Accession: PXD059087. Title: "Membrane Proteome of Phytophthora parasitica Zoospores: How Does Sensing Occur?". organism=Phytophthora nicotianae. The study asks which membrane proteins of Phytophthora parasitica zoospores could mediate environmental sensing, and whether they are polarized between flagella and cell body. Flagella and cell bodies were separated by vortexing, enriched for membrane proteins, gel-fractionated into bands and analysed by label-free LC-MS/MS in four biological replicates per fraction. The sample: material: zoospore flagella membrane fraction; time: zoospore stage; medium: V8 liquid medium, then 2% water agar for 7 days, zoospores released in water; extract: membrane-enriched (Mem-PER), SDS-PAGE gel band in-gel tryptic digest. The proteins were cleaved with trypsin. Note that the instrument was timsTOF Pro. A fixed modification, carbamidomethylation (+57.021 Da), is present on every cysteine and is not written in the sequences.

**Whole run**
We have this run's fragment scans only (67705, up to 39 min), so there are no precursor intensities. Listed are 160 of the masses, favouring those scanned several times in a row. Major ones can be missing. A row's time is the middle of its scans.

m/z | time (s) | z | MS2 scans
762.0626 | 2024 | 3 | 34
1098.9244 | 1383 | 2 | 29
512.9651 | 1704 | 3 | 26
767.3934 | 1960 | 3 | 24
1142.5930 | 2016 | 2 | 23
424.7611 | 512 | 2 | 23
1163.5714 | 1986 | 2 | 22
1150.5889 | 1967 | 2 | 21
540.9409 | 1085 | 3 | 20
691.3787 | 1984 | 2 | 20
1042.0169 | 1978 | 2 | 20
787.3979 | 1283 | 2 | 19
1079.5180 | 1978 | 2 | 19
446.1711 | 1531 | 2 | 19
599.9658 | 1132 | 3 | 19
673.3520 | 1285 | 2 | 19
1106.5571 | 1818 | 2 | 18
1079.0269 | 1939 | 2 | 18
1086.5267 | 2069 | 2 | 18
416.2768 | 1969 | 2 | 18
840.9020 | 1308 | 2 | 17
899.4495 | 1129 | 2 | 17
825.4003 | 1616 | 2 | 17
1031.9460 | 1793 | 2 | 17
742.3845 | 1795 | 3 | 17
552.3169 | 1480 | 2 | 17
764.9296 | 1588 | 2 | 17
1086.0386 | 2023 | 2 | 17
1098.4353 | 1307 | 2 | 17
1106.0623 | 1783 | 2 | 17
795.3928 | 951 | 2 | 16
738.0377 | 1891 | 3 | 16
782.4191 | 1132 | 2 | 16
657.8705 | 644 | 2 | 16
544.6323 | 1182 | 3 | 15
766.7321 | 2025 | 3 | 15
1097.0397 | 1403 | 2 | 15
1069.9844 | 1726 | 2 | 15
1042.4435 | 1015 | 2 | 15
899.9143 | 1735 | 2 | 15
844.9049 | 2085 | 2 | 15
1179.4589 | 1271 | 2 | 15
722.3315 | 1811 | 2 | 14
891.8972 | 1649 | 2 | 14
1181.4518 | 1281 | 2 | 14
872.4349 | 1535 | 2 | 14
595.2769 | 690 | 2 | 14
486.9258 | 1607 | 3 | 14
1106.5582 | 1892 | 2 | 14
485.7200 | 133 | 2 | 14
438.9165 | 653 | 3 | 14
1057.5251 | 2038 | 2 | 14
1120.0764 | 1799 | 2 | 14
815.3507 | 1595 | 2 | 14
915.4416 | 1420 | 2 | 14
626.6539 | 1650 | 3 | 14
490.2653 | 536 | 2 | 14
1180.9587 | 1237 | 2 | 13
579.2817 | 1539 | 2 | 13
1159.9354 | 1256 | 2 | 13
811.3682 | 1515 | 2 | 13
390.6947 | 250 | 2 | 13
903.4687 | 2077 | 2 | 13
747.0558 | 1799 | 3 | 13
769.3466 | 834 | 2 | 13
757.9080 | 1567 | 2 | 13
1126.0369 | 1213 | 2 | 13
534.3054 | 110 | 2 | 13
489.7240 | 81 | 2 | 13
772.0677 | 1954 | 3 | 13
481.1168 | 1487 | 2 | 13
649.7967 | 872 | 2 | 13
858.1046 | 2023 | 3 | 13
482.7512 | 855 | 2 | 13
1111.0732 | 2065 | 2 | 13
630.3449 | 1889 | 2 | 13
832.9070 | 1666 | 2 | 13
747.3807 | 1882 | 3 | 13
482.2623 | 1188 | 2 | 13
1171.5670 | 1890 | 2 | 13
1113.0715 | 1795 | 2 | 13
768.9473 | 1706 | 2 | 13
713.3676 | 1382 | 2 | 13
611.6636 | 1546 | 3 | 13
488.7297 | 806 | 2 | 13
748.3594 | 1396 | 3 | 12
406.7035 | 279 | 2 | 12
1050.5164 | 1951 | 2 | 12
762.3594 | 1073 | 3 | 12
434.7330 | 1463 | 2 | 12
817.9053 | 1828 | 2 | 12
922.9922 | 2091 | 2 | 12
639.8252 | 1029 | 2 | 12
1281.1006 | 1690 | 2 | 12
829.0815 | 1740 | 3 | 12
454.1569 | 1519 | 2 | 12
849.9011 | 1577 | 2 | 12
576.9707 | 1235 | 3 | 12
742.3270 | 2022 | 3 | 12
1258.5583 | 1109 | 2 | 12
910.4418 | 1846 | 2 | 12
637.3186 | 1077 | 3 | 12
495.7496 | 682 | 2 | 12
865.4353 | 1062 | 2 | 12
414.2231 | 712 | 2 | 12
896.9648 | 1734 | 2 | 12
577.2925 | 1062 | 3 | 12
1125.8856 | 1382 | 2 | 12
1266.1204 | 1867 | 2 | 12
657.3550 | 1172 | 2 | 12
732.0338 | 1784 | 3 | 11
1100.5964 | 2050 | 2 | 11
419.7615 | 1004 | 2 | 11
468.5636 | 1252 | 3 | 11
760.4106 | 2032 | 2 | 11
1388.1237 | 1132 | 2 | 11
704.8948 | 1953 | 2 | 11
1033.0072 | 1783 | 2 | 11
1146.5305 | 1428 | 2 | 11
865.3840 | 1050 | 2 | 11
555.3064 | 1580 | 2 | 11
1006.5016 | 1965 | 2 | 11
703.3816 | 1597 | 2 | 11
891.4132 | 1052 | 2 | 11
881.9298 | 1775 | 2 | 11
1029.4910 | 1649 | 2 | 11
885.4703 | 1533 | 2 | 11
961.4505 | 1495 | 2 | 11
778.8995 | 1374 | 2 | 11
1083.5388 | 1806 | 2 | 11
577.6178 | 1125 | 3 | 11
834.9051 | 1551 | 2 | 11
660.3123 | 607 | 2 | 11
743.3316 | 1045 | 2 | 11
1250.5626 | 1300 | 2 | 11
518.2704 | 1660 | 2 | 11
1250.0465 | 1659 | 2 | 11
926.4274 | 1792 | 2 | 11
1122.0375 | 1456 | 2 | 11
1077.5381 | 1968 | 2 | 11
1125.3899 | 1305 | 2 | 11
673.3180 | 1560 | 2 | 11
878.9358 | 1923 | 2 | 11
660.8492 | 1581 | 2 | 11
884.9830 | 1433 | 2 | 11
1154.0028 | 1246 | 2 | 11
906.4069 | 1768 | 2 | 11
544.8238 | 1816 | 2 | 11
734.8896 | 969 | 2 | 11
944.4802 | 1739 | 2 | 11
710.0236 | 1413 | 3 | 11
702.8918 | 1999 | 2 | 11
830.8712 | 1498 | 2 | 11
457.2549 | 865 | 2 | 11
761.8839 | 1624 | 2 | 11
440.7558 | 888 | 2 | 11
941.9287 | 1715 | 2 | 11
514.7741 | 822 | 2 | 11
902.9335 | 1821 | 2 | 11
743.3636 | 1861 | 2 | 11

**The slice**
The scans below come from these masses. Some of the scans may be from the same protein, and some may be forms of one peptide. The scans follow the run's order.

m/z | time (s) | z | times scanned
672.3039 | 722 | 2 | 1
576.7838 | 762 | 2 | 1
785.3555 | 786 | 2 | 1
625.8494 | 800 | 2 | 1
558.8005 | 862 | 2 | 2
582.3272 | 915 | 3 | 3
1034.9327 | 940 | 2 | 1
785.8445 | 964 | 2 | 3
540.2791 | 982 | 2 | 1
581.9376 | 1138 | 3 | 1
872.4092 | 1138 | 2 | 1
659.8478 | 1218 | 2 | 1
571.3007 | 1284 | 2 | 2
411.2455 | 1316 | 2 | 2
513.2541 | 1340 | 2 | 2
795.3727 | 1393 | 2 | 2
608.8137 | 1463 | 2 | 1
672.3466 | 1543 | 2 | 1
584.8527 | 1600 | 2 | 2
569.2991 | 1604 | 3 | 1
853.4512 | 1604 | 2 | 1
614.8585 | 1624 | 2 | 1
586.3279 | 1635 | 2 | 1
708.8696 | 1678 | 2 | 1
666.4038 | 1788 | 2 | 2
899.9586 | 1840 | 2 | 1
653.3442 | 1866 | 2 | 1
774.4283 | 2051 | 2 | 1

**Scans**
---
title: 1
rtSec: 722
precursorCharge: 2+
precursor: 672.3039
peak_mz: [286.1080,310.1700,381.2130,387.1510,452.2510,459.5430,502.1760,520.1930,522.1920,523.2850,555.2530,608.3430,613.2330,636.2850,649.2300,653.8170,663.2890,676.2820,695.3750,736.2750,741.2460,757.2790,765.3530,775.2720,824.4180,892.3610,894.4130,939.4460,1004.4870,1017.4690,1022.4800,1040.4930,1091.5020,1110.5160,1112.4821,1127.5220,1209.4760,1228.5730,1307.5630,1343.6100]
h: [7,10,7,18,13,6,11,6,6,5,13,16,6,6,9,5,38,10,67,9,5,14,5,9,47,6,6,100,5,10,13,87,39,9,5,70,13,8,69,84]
What each peak is:
286.11: b3-H2O
381.21: y3
387.15: b4-H2O
452.25: y4
502.18: b5-H2O
520.19: b5
555.25: y11-H2O^2+
608.34: y6
649.23: b6
663.29: prec-H2O^2+
695.38: y7
736.28: b7
775.27: b8-H2O
824.42: y8
892.36: b9
939.45: y9
1022.48: y10-H2O
1040.49: y10
1110.52: y11-NH3
1127.52: y11
1228.57: y12
1343.61: prec
Rank 1: DTSTDESGVAAYK (99%)

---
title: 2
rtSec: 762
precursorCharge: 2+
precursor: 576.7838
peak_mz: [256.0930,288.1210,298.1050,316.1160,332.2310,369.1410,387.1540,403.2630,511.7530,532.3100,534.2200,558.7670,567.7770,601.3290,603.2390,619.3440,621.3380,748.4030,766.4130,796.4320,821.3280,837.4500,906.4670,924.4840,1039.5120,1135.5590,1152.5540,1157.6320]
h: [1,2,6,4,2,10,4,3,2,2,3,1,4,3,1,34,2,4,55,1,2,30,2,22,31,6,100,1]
What each peak is:
288.12: a3
298.11: b3-H2O
316.12: b3
332.23: y3
369.14: b4-H2O
387.15: b4
403.26: y4
532.31: y5
534.22: b5
567.78: prec-H2O^2+
601.33: y6-H2O
603.24: b6-H2O
619.34: y6
748.40: y7-H2O
766.41: y7
821.33: b8
837.45: y8
906.47: y9-H2O
924.48: y9
1039.51: y10
1152.55: prec
Rank 1: [Acetyl]-ADSAFSEAGKK (99%)

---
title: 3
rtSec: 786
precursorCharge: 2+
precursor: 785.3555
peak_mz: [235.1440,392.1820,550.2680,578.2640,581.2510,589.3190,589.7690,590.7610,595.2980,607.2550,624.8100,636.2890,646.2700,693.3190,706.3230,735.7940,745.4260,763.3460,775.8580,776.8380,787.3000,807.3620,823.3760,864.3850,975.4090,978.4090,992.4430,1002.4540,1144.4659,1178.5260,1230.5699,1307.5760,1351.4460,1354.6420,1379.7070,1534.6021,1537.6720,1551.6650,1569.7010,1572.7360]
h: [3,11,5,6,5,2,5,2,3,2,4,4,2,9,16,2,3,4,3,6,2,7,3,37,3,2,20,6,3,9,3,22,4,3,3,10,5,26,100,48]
What each peak is:
235.14: a2
392.18: b3
550.27: a4
578.26: b4
581.25: y11-NH3^2+
589.77: y11^2+
607.26: int(YEWQ)
693.32: y7
706.32: b5
763.35: b6
776.84: prec-NH3^2+
807.36: y8
864.39: y9
975.41: y10-NH3
992.44: y10
1178.53: y11
1307.58: y12
1569.70: prec
Rank 1: VYEWQGNGSSASER (99%)

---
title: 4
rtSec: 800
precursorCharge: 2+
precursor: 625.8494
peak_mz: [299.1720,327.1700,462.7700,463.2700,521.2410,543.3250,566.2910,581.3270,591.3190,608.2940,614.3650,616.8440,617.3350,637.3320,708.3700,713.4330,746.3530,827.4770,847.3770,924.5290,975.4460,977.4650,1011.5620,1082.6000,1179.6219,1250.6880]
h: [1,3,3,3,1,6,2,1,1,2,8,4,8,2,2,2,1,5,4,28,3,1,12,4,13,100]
What each peak is:
299.17: y6-NH3^2+
327.17: b4
462.77: y9^2+
521.24: b6-NH3
543.33: y5
581.33: y12-H2O^2+
614.37: y6
616.84: prec-H2O^2+
617.34: prec-NH3^2+
637.33: b7
708.37: b8
713.43: y7
827.48: y8
924.53: y9
1011.56: y10
1082.60: y11
1250.69: prec
Rank 1: APASPNVAPVATR (99%)

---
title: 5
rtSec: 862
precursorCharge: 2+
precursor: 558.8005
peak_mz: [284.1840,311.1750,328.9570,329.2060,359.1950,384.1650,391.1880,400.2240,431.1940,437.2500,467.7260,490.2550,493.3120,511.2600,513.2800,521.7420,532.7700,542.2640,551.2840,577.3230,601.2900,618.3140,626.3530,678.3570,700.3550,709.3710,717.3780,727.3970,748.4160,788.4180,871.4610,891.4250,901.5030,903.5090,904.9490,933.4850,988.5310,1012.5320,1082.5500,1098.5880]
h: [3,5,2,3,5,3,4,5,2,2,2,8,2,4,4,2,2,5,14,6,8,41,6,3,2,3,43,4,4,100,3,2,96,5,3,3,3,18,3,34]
What each peak is:
311.18: b3-H2O
359.20: y6^2+
391.19: y3
400.22: b4
490.26: y4
601.29: y5-NH3
618.31: y5
700.36: y6-NH3
717.38: y6
788.42: y7
901.50: y8
Rank 1: NTLAVQVDEK (99%)

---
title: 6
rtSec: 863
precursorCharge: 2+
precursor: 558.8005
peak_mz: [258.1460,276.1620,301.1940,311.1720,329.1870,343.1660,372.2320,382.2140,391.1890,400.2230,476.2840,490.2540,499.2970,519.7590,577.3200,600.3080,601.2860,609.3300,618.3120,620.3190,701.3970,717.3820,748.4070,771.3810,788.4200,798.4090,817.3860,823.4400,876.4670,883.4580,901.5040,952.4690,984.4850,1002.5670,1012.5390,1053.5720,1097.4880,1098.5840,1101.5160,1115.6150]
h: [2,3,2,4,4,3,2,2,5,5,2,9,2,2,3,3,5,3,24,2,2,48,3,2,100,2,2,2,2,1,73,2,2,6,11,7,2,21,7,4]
Same precursor as scan 5 and at about the same time. The peaks in common include that scan's b4, y3, y4, y5, y6, y7 and y8.
What each peak is:
258.15: y2-H2O
276.16: y2
301.19: a3
311.17: b3-H2O
329.19: b3
343.17: int(QVD)
382.21: b4-H2O
391.19: y3
400.22: b4
490.25: y4
499.30: b5
600.31: y5-H2O
601.29: y5-NH3
609.33: b6-H2O
618.31: y5
717.38: y6
788.42: y7
823.44: b8-H2O
901.50: y8
952.47: b9-H2O
1002.57: y9
Rank 1: NTLAVQVDEK (99%)

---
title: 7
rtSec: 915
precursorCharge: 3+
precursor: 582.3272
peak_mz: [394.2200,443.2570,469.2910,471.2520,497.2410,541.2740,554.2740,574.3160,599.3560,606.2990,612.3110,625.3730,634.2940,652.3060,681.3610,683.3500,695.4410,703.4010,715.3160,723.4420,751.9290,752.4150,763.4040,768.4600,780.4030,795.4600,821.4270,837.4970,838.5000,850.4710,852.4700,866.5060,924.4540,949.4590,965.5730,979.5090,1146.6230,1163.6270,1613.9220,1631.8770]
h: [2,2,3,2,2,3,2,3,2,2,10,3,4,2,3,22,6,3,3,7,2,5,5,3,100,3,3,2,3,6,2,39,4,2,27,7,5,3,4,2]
What each peak is:
394.22: y3-H2O
471.25: b4
497.24: int(PAAEQ)
541.27: y4
612.31: y5
634.29: int(PAAEQH)
683.35: y6
751.93: y14^2+
780.40: y7
795.46: b7
866.51: b8
965.57: b9
1146.62: y11
1631.88: y15
Rank 1: IEDLKPVAVPAAEQHK (99%)

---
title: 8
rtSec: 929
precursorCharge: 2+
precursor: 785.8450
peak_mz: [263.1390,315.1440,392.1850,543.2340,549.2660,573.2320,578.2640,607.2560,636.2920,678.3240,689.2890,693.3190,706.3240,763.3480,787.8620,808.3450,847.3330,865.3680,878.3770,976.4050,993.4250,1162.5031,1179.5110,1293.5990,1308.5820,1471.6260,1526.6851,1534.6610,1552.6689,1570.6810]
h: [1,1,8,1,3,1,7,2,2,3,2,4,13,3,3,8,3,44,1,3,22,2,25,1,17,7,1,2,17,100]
Relative to scan 3, the neutral mass is about 0.98 Da heavier. Recurring here: that scan's b3, b4, b5, b6 and y7. Shifted by that mass: scan 3's y8 to 808.35, y9 to 865.37, y10 to 993.43, y11 to 1179.51.
What each peak is:
263.14: b2
392.19: b3
549.27: y5
578.26: b4
607.26: int(YEWQ)
636.29: y6
678.32: a5
689.29: b5-NH3
693.32: y7
706.32: b5
763.35: b6
808.35: y8
865.37: y9
878.38: b7
976.41: y10-NH3
993.43: y10
1162.50: b11-H2O
1179.51: y11
1471.63: y13
1570.68: prec
Rank 1: VYEWQGN[Deamidated]GSSASER (99%)

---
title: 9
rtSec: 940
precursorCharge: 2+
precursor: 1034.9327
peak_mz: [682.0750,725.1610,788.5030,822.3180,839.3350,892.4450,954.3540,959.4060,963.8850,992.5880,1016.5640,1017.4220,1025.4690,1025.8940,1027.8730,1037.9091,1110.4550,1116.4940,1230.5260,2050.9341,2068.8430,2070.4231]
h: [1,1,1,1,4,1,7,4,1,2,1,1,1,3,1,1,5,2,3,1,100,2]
What each peak is:
822.32: y8-NH3
839.34: y8
954.35: y9
959.41: b9
963.89: y18^2+
1110.46: y11
1230.53: b12
2068.84: prec
Rank 1: AASQDEEDIGVDPNGDGNHE (60%)

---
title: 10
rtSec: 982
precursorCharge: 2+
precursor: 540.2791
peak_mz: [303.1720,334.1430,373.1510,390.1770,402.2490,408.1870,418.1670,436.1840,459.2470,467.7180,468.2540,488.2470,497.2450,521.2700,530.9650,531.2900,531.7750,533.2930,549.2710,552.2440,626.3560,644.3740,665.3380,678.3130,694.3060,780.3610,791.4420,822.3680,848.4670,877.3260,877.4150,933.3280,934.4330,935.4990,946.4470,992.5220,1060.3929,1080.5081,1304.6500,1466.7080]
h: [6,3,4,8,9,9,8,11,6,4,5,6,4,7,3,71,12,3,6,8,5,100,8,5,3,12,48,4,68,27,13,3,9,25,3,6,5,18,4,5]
What each peak is:
402.25: y3
408.19: a5
436.18: b5
459.25: y8-H2O^2+
468.25: y8^2+
488.25: y9-NH3^2+
531.29: y4
531.78: prec-NH3^2+
549.27: b6
626.36: y5-H2O
644.37: y5
678.31: b7
791.44: y6
848.47: y7
935.50: y8
992.52: y9
Rank 1: SGSGFIEVQR (99%)

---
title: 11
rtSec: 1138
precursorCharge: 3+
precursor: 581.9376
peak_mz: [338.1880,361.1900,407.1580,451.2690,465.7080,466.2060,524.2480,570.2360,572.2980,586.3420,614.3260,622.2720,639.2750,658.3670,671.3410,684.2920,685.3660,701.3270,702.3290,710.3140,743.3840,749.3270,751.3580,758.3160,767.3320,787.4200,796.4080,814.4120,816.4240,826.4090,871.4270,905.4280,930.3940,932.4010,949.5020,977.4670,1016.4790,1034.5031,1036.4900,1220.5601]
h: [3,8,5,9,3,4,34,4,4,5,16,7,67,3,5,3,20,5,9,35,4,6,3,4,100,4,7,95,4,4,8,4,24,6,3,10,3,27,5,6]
What each peak is:
338.19: b3
361.19: y3
407.16: int(YGAD)
451.27: b4
465.71: y8^2+
524.25: y4
614.33: b5
639.28: y5
685.37: b6
710.31: y6
749.33: y7-H2O
767.33: y7
796.41: b7-H2O
814.41: b7
930.39: y8
977.47: b8
1016.48: b9-H2O
1034.50: b9
1220.56: b11
Rank 1: LSHIYAEYGADYADR (99%)

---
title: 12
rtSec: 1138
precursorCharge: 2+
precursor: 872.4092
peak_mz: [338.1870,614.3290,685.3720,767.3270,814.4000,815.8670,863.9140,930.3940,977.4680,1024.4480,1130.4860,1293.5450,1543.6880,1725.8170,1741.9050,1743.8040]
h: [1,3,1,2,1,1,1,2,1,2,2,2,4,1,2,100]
The same neutral mass as scan 11, in a different charge state and at about the same time. Recurring here: that scan's b3, b5, b6, b7, b8, y7 and y8.
What each peak is:
338.19: b3
614.33: b5
685.37: b6
767.33: y7
814.40: b7
815.87: y14^2+
930.39: y8
977.47: b8
1130.49: y10
1293.55: y11
1543.69: y13
1743.80: prec
Rank 1: LSHIYAEYGADYADR (99%)

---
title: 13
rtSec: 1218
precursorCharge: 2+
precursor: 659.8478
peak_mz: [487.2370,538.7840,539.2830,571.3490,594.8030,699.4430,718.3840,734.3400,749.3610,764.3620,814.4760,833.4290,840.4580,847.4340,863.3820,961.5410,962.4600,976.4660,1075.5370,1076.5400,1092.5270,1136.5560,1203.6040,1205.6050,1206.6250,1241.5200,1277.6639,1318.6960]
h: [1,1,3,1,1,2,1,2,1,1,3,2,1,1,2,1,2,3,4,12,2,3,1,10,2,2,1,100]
What each peak is:
538.78: y9^2+
571.35: y5
594.80: y10-NH3^2+
699.44: y6
814.48: y7
847.43: b7
961.54: y8
976.47: b8
1075.54: b9
1205.61: y10
1318.70: prec
Rank 1: IEDFDKVEVPK (99%)

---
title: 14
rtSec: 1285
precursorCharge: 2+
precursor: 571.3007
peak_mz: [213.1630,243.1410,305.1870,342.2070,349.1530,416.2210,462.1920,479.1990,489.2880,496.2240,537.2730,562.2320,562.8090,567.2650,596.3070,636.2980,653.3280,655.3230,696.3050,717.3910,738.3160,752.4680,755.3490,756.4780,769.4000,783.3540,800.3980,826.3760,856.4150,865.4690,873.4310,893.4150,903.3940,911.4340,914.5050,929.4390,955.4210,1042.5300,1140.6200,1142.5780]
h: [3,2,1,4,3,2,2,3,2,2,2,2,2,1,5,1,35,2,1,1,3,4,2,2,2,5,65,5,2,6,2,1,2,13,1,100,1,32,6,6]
What each peak is:
213.16: b2
305.19: y3
342.21: b3
349.15: int(GYQ)
416.22: y4-NH3
496.22: int(FGYQ)
596.31: y5
636.30: y6-NH3
653.33: y6
783.35: y7-NH3
800.40: y7
911.43: y8-H2O
929.44: y8
1042.53: y9
Rank 1: VLEFGYQASK (99%)

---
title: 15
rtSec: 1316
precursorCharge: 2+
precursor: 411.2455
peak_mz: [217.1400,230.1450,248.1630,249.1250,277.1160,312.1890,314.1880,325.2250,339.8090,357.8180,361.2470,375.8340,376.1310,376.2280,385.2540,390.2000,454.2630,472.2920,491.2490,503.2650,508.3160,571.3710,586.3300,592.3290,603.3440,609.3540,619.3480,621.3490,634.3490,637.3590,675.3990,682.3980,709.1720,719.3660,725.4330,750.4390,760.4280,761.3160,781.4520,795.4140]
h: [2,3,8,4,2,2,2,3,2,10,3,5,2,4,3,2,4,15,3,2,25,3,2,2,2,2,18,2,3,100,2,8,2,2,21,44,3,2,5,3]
What each peak is:
248.16: y2
361.25: y3
508.32: y4
619.35: y5-H2O
637.36: y5
750.44: y6
Rank 1: ALEFITK (95%)

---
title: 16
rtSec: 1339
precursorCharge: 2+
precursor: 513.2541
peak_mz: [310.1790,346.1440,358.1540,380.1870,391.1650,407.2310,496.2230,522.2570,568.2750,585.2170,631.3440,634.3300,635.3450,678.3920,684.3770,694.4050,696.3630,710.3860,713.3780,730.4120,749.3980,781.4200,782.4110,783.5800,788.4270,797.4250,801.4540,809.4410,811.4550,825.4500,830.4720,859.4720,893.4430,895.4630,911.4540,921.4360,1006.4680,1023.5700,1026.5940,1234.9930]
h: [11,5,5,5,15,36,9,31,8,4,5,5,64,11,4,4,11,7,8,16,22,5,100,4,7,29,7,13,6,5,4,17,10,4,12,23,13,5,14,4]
What each peak is:
310.18: y2
391.17: b3
407.23: y3
522.26: y4
635.35: y5
782.41: y6
893.44: y7-H2O
911.45: y7
Rank 1: NEFLDPYK (99%)

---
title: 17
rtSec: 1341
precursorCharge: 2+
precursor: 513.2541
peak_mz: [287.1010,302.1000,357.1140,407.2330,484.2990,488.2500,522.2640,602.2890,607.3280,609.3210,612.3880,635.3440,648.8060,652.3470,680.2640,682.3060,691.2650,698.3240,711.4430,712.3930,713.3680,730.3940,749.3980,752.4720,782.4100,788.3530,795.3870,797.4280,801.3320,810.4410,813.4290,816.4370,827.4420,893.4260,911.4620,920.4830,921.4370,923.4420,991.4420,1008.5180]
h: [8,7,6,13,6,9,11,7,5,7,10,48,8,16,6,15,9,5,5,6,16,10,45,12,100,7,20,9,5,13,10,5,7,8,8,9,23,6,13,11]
The same precursor as scan 16 and at about the same time. Recurring here: that scan's y3, y4, y5, y6 and y7.
What each peak is:
407.23: y3
522.26: y4
635.34: y5
698.32: b6-H2O
782.41: y6
911.46: y7
Rank 1: NEFLDPYK (99%)

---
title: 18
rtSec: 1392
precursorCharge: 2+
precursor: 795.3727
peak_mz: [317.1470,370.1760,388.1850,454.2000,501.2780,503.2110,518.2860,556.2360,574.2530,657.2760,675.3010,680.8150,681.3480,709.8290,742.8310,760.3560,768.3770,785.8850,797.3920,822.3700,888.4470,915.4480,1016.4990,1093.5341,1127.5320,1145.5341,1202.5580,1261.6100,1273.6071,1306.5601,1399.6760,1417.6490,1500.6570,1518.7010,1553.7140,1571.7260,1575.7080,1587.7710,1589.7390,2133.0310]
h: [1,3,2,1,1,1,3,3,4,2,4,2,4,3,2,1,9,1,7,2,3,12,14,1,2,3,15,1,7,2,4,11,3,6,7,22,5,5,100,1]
What each peak is:
317.15: b4
370.18: b5-H2O
388.19: b5
518.29: y4
556.24: b7-H2O
574.25: b7
657.28: b8-H2O
675.30: b8
680.82: y12^2+
681.35: y5
768.38: y6
822.37: b9
915.45: y7
1016.50: y8
1127.53: y9-H2O
1145.53: y9
1202.56: y10
1273.61: y11
1417.65: y13
1500.66: y14-H2O
1518.70: y14
1589.74: prec
Rank 1: ATGSAGETFSYEELK (99%)

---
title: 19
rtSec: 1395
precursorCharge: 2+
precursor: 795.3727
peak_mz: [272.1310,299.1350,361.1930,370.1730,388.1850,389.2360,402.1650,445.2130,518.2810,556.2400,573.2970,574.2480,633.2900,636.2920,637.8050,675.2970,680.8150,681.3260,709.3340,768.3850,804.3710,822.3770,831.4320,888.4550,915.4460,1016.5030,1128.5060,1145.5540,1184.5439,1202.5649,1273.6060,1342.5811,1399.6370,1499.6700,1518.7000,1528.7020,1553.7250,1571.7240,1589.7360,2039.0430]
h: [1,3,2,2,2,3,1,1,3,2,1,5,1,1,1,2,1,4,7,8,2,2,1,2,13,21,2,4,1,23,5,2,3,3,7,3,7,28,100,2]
The same precursor as scan 18 and at about the same time. Shared peaks include that scan's y6, y7, y8, y9, y10, y11, y12^2+ and y14.
What each peak is:
299.14: b4-H2O
370.17: b5-H2O
388.19: b5
389.24: y3
445.21: b6
518.28: y4
556.24: b7-H2O
574.25: b7
675.30: b8
680.82: y12^2+
709.33: y13^2+
768.39: y6
804.37: b9-H2O
822.38: b9
915.45: y7
1016.50: y8
1128.51: y9-NH3
1145.55: y9
1184.54: y10-H2O
1202.56: y10
1273.61: y11
1399.64: y13-H2O
1518.70: y14
1589.74: prec
Rank 1: ATGSAGETFSYEELK (99%)

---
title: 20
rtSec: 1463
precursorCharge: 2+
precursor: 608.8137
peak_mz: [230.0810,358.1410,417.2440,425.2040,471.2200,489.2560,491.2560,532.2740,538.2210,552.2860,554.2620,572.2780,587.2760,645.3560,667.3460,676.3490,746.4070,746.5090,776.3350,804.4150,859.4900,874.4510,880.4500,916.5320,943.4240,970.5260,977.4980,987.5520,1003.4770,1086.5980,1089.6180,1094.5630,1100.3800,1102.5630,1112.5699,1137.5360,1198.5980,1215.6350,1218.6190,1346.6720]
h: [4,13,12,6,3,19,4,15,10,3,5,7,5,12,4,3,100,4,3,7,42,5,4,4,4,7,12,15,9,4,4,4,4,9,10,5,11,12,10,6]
What each peak is:
230.08: b2
358.14: b3
417.24: y3
471.22: b4
532.27: y4
554.26: b5-H2O
572.28: b5
645.36: y5
667.35: b6-H2O
746.41: y6
859.49: y7
970.53: y8-NH3
987.55: y8
1102.56: y9
Rank 1: NDQITLDEIR (99%)

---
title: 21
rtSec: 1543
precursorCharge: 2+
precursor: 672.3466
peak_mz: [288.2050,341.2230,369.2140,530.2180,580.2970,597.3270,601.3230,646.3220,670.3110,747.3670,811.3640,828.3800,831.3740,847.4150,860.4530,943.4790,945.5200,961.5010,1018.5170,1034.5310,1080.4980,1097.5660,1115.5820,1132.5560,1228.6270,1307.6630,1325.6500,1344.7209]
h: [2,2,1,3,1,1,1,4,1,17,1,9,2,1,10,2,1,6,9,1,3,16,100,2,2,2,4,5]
What each peak is:
288.21: y2
369.21: int(LPGT)
597.33: b6
646.32: y5
747.37: y6
860.45: y7
961.50: y8
1018.52: y9
1097.57: y10-H2O
1115.58: y10
Rank 1: DLPGTITNEDIR (99%)

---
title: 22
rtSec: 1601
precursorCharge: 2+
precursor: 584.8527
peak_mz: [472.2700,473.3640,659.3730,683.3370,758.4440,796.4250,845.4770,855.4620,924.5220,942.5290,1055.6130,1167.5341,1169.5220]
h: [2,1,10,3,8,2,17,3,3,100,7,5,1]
What each peak is:
659.37: y6
758.44: y7
845.48: y8
924.52: y9-H2O
942.53: y9
1055.61: y10
Rank 1: ILPSVGNEVLK (99%)

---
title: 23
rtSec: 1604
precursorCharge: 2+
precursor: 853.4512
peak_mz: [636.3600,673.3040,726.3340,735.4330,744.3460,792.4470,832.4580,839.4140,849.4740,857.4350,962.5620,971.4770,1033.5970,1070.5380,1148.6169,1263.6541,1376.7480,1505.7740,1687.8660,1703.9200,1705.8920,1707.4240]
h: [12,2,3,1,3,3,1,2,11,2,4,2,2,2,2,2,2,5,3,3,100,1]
What each peak is:
636.36: y5
673.30: b6
726.33: b7-H2O
735.43: y6
744.35: b7
792.45: y7
832.46: y8-NH3
839.41: b8-H2O
849.47: y8
857.44: b8
962.56: y9
971.48: b10
1033.60: y10
1070.54: b11
1148.62: y11
1263.65: y12
1376.75: y13
1505.77: y14
1705.89: prec
Rank 1: TVELDDALGGVPVQHR (99%)

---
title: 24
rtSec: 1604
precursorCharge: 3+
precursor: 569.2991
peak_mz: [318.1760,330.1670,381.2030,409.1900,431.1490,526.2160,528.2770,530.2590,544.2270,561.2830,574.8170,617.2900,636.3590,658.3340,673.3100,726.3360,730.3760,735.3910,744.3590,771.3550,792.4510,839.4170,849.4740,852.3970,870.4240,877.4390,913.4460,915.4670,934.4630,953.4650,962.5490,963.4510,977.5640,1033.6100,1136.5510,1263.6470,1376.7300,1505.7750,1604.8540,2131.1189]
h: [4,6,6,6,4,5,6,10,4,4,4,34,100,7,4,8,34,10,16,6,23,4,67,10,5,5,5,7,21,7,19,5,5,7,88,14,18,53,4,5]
Same neutral mass as scan 23, in a different charge state and at about the same time. Recurring here: scan 23's b6, y5, y7, y8, y9, y12, y13 and y14.
What each peak is:
330.17: b3
574.82: y11^2+
636.36: y5
673.31: b6
726.34: b7-H2O
792.45: y7
839.42: b8-H2O
849.47: y8
953.47: b10-H2O
962.55: y9
1263.65: y12
1376.73: y13
1505.78: y14
1604.85: y15
Rank 1: TVELDDALGGVPVQHR (99%)

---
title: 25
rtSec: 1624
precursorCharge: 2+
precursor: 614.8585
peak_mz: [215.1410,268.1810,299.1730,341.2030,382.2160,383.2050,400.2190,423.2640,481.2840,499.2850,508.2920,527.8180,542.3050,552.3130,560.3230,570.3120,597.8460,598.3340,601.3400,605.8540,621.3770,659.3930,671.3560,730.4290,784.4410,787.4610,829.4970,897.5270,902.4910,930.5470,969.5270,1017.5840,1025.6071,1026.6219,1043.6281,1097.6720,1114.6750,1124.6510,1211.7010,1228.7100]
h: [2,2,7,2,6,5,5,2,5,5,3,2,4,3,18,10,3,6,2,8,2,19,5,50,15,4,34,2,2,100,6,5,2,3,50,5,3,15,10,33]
What each peak is:
215.14: int(LT)
299.17: b3
382.22: b4-H2O
400.22: b4
423.26: y3
481.28: b5-H2O
499.29: b5
552.31: b6-H2O
560.32: y4
605.85: prec-H2O^2+
659.39: y5
730.43: y6
829.50: y7
930.55: y8
969.53: b9
1025.61: y9-H2O
1043.63: y9
1114.68: y10
1228.71: prec
Rank 1: NALTVAVHYLK (99%)

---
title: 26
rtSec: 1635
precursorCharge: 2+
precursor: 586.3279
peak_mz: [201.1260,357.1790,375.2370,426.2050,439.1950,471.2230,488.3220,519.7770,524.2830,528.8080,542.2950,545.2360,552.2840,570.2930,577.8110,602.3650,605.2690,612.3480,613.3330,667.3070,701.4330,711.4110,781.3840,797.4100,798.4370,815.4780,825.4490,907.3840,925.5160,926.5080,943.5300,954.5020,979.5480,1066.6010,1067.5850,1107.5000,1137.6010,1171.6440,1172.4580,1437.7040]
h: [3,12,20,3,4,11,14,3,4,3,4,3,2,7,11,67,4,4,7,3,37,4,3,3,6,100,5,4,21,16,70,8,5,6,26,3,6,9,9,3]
What each peak is:
201.13: a2
357.18: b3
375.24: y3
471.22: b4
488.32: y4
528.81: y9^2+
542.30: a5
552.28: b5-H2O
570.29: b5
577.81: prec-NH3^2+
602.37: y5
667.31: b6-NH3
701.43: y6
815.48: y7
925.52: y8-H2O
926.51: y8-NH3
943.53: y8
1171.64: prec
Rank 1: DLQNVNISLR (99%)

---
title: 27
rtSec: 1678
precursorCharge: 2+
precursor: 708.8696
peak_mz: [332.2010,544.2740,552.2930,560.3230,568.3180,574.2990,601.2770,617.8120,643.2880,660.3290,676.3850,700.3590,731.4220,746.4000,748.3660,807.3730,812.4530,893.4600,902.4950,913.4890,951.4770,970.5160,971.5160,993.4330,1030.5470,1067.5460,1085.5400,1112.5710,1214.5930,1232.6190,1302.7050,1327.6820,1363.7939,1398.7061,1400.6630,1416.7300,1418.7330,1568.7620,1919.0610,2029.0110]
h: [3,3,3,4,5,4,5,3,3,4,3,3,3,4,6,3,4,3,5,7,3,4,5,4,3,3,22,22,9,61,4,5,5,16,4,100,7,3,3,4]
What each peak is:
332.20: b3
568.32: y6
700.36: prec-NH3^2+
812.45: y8
913.49: y9
970.52: y10
971.52: y10 isotope
1067.55: b10-H2O
1085.54: b10
1214.59: y12-H2O
1232.62: y12
1327.68: y13-H2O
1416.73: prec
Rank 1: ALFN[Deamidated]GTMIVHAGGK (99%)

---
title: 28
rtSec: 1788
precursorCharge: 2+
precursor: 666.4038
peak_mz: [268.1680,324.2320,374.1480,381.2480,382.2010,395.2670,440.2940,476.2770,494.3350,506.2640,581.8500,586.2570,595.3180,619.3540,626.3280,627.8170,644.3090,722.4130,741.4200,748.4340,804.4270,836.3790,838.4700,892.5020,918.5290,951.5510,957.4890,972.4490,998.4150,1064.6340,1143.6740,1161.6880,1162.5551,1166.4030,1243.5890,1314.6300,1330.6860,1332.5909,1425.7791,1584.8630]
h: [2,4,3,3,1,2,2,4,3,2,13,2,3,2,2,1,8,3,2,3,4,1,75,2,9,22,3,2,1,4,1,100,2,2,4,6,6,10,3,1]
What each peak is:
268.17: b3
381.25: b4
440.29: y4
476.28: y9^2+
494.34: b5
741.42: y7
838.47: y8
892.50: b9
951.55: y9
1064.63: y10
1143.67: y11-H2O
1161.69: y11
Rank 1: AVPILPTEAPVPK (99%)

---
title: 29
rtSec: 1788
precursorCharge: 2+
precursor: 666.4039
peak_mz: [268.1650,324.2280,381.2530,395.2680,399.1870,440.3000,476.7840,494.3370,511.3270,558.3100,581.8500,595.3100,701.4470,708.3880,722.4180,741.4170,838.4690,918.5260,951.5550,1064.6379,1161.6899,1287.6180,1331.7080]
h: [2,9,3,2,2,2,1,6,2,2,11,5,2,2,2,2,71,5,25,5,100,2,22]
The same precursor as scan 28 and at about the same time. Recurring here: that scan's b3, b4, b5, y7, y8, y9, y10 and y11.
What each peak is:
268.17: b3
324.23: int(PIL)
381.25: b4
399.19: int(PTEA)
494.34: b5
511.33: y5
595.31: int(PTEAPV)
741.42: y7
838.47: y8
951.56: y9
1064.64: y10
1161.69: y11
Rank 1: AVPILPTEAPVPK (99%)

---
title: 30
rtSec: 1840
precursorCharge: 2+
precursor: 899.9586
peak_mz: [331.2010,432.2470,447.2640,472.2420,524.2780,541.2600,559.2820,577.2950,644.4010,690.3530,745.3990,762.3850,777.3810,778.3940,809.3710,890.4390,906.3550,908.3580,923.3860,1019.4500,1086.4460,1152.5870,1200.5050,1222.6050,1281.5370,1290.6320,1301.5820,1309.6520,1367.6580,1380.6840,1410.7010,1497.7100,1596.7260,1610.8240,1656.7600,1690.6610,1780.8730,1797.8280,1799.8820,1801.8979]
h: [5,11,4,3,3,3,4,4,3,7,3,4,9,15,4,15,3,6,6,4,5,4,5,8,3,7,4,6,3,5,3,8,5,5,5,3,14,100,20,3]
What each peak is:
331.20: y3
432.25: y4
472.24: b5-H2O
644.40: y6
1309.65: y12
1367.66: b13
1410.70: y13
1610.82: y15
Rank 1: TSSLTSGDCFVLVTPSK (99%)

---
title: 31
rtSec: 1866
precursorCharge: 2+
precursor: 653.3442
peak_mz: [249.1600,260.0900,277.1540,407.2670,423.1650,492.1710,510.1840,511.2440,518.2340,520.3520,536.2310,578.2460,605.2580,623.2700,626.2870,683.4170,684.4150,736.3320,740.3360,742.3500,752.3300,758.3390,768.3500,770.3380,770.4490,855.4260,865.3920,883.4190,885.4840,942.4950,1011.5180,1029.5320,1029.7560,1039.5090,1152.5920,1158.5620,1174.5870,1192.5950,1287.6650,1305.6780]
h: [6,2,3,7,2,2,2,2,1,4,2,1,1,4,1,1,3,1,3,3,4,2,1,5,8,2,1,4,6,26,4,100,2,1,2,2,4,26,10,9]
What each peak is:
249.16: a2
260.09: int(SGD)
277.15: b2
407.27: y3
520.35: y4
605.26: b6-H2O
623.27: b6
683.42: y5
770.45: y6
885.48: y7
942.50: y8
1011.52: y9-H2O
1029.53: y9
1174.59: y10-H2O
1192.60: y10
1305.68: prec
Rank 1: LYSGDSYIFLK (99%)

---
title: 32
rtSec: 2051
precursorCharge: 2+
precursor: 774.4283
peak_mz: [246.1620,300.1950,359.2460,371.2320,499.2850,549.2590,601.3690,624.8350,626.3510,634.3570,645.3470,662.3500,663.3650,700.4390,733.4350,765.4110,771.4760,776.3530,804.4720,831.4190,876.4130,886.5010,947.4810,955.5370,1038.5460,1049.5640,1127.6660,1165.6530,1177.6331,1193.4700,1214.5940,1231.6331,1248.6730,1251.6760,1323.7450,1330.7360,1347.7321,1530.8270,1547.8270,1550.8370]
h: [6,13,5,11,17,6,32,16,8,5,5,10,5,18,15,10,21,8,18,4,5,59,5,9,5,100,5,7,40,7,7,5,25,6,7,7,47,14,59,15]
What each peak is:
300.20: b3
359.25: y3
371.23: b4
499.29: b5
601.37: y5
624.84: y11^2+
634.36: a6
662.35: b6
700.44: y6
765.41: prec-H2O^2+
771.48: y7
886.50: y8
947.48: b9
1049.56: y9
1177.63: y10
1231.63: y11-NH3
1248.67: y11
1347.73: y12
Rank 1: SIVAQYDAVELLAR (99%)

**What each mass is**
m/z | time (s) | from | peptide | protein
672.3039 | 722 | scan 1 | DTSTDESGVAAYK | HP domain-containing protein (W2LGZ2)
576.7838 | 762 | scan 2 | [Acetyl]-ADSAFSEAGKK | HP domain-containing protein (W2LGZ2)
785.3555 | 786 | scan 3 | VYEWQGNGSSASER | HP domain-containing protein (W2LGZ2)
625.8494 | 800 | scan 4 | APASPNVAPVATR | HP domain-containing protein (W2LGZ2)
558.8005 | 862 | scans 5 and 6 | NTLAVQVDEK | HP domain-containing protein (W2LGZ2)
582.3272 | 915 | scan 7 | IEDLKPVAVPAAEQHK | HP domain-containing protein (W2LGZ2)
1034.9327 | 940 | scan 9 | AASQDEEDIGVDPNGDGNHE (uncertain) | HP domain-containing protein (W2LGZ2), if the peptide is right
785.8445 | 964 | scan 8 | VYEWQGN[Deamidated]GSSASER | HP domain-containing protein (W2LGZ2)
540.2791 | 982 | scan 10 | SGSGFIEVQR | Prohibitin (W2L9X5)
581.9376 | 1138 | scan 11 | LSHIYAEYGADYADR | Prohibitin (W2L9X5)
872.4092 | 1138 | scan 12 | LSHIYAEYGADYADR | Prohibitin (W2L9X5)
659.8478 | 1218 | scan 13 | IEDFDKVEVPK | HP domain-containing protein (W2LGZ2)
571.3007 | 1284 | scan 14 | VLEFGYQASK | HP domain-containing protein (W2LGZ2)
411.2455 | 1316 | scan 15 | ALEFITK | HP domain-containing protein (W2LGZ2)
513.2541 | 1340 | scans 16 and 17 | NEFLDPYK | HP domain-containing protein (W2LGZ2)
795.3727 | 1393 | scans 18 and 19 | ATGSAGETFSYEELK | HP domain-containing protein (W2LGZ2)
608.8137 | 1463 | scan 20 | NDQITLDEIR | anthranilate synthase (W2JCY4)
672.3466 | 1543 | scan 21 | DLPGTITNEDIR | HP domain-containing protein (W2LGZ2)
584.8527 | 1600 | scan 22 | ILPSVGNEVLK | Prohibitin (W2L9X5)
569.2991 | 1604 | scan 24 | TVELDDALGGVPVQHR | HP domain-containing protein (W2LGZ2)
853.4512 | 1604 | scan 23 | TVELDDALGGVPVQHR | HP domain-containing protein (W2LGZ2)
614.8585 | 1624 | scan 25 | NALTVAVHYLK | HP domain-containing protein (W2LGZ2)
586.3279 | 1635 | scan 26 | DLQNVNISLR | Prohibitin (W2L9X5)
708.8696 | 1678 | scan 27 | ALFN[Deamidated]GTMIVHAGGK | HP domain-containing protein (W2LGZ2)
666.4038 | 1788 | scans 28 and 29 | AVPILPTEAPVPK | HP domain-containing protein (W2LGZ2)
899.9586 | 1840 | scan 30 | TSSLTSGDCFVLVTPSK | HP domain-containing protein (W2LGZ2)
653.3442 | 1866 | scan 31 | LYSGDSYIFLK | HP domain-containing protein (W2LGZ2)
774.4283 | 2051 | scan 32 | SIVAQYDAVELLAR | Prohibitin (W2L9X5)

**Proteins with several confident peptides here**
- Scans 1, 2, 3, 4, 5, 6, 7, 8, 13, 14, 15, 16, 17, 18, 19, 21, 23, 24, 25, 27, 28, 29, 30 and 31: 18 peptides of HP domain-containing protein (L917_05858, W2LGZ2). These scans cover residues 2-12, 20-46, 65-93, 186-192, 302-312, 346-355, 399-409, 485-498, 528-568, 723-730, 747-758, 768-793 and 818-832 of its 881 residues. Scan 9 may belong here too.
- Scans 10, 11, 12, 22, 26 and 32: 5 peptides of Prohibitin (AM587_10017771, W2L9X5). These scans cover residues 84-93, 103-142 and 231-240 of its 275 residues.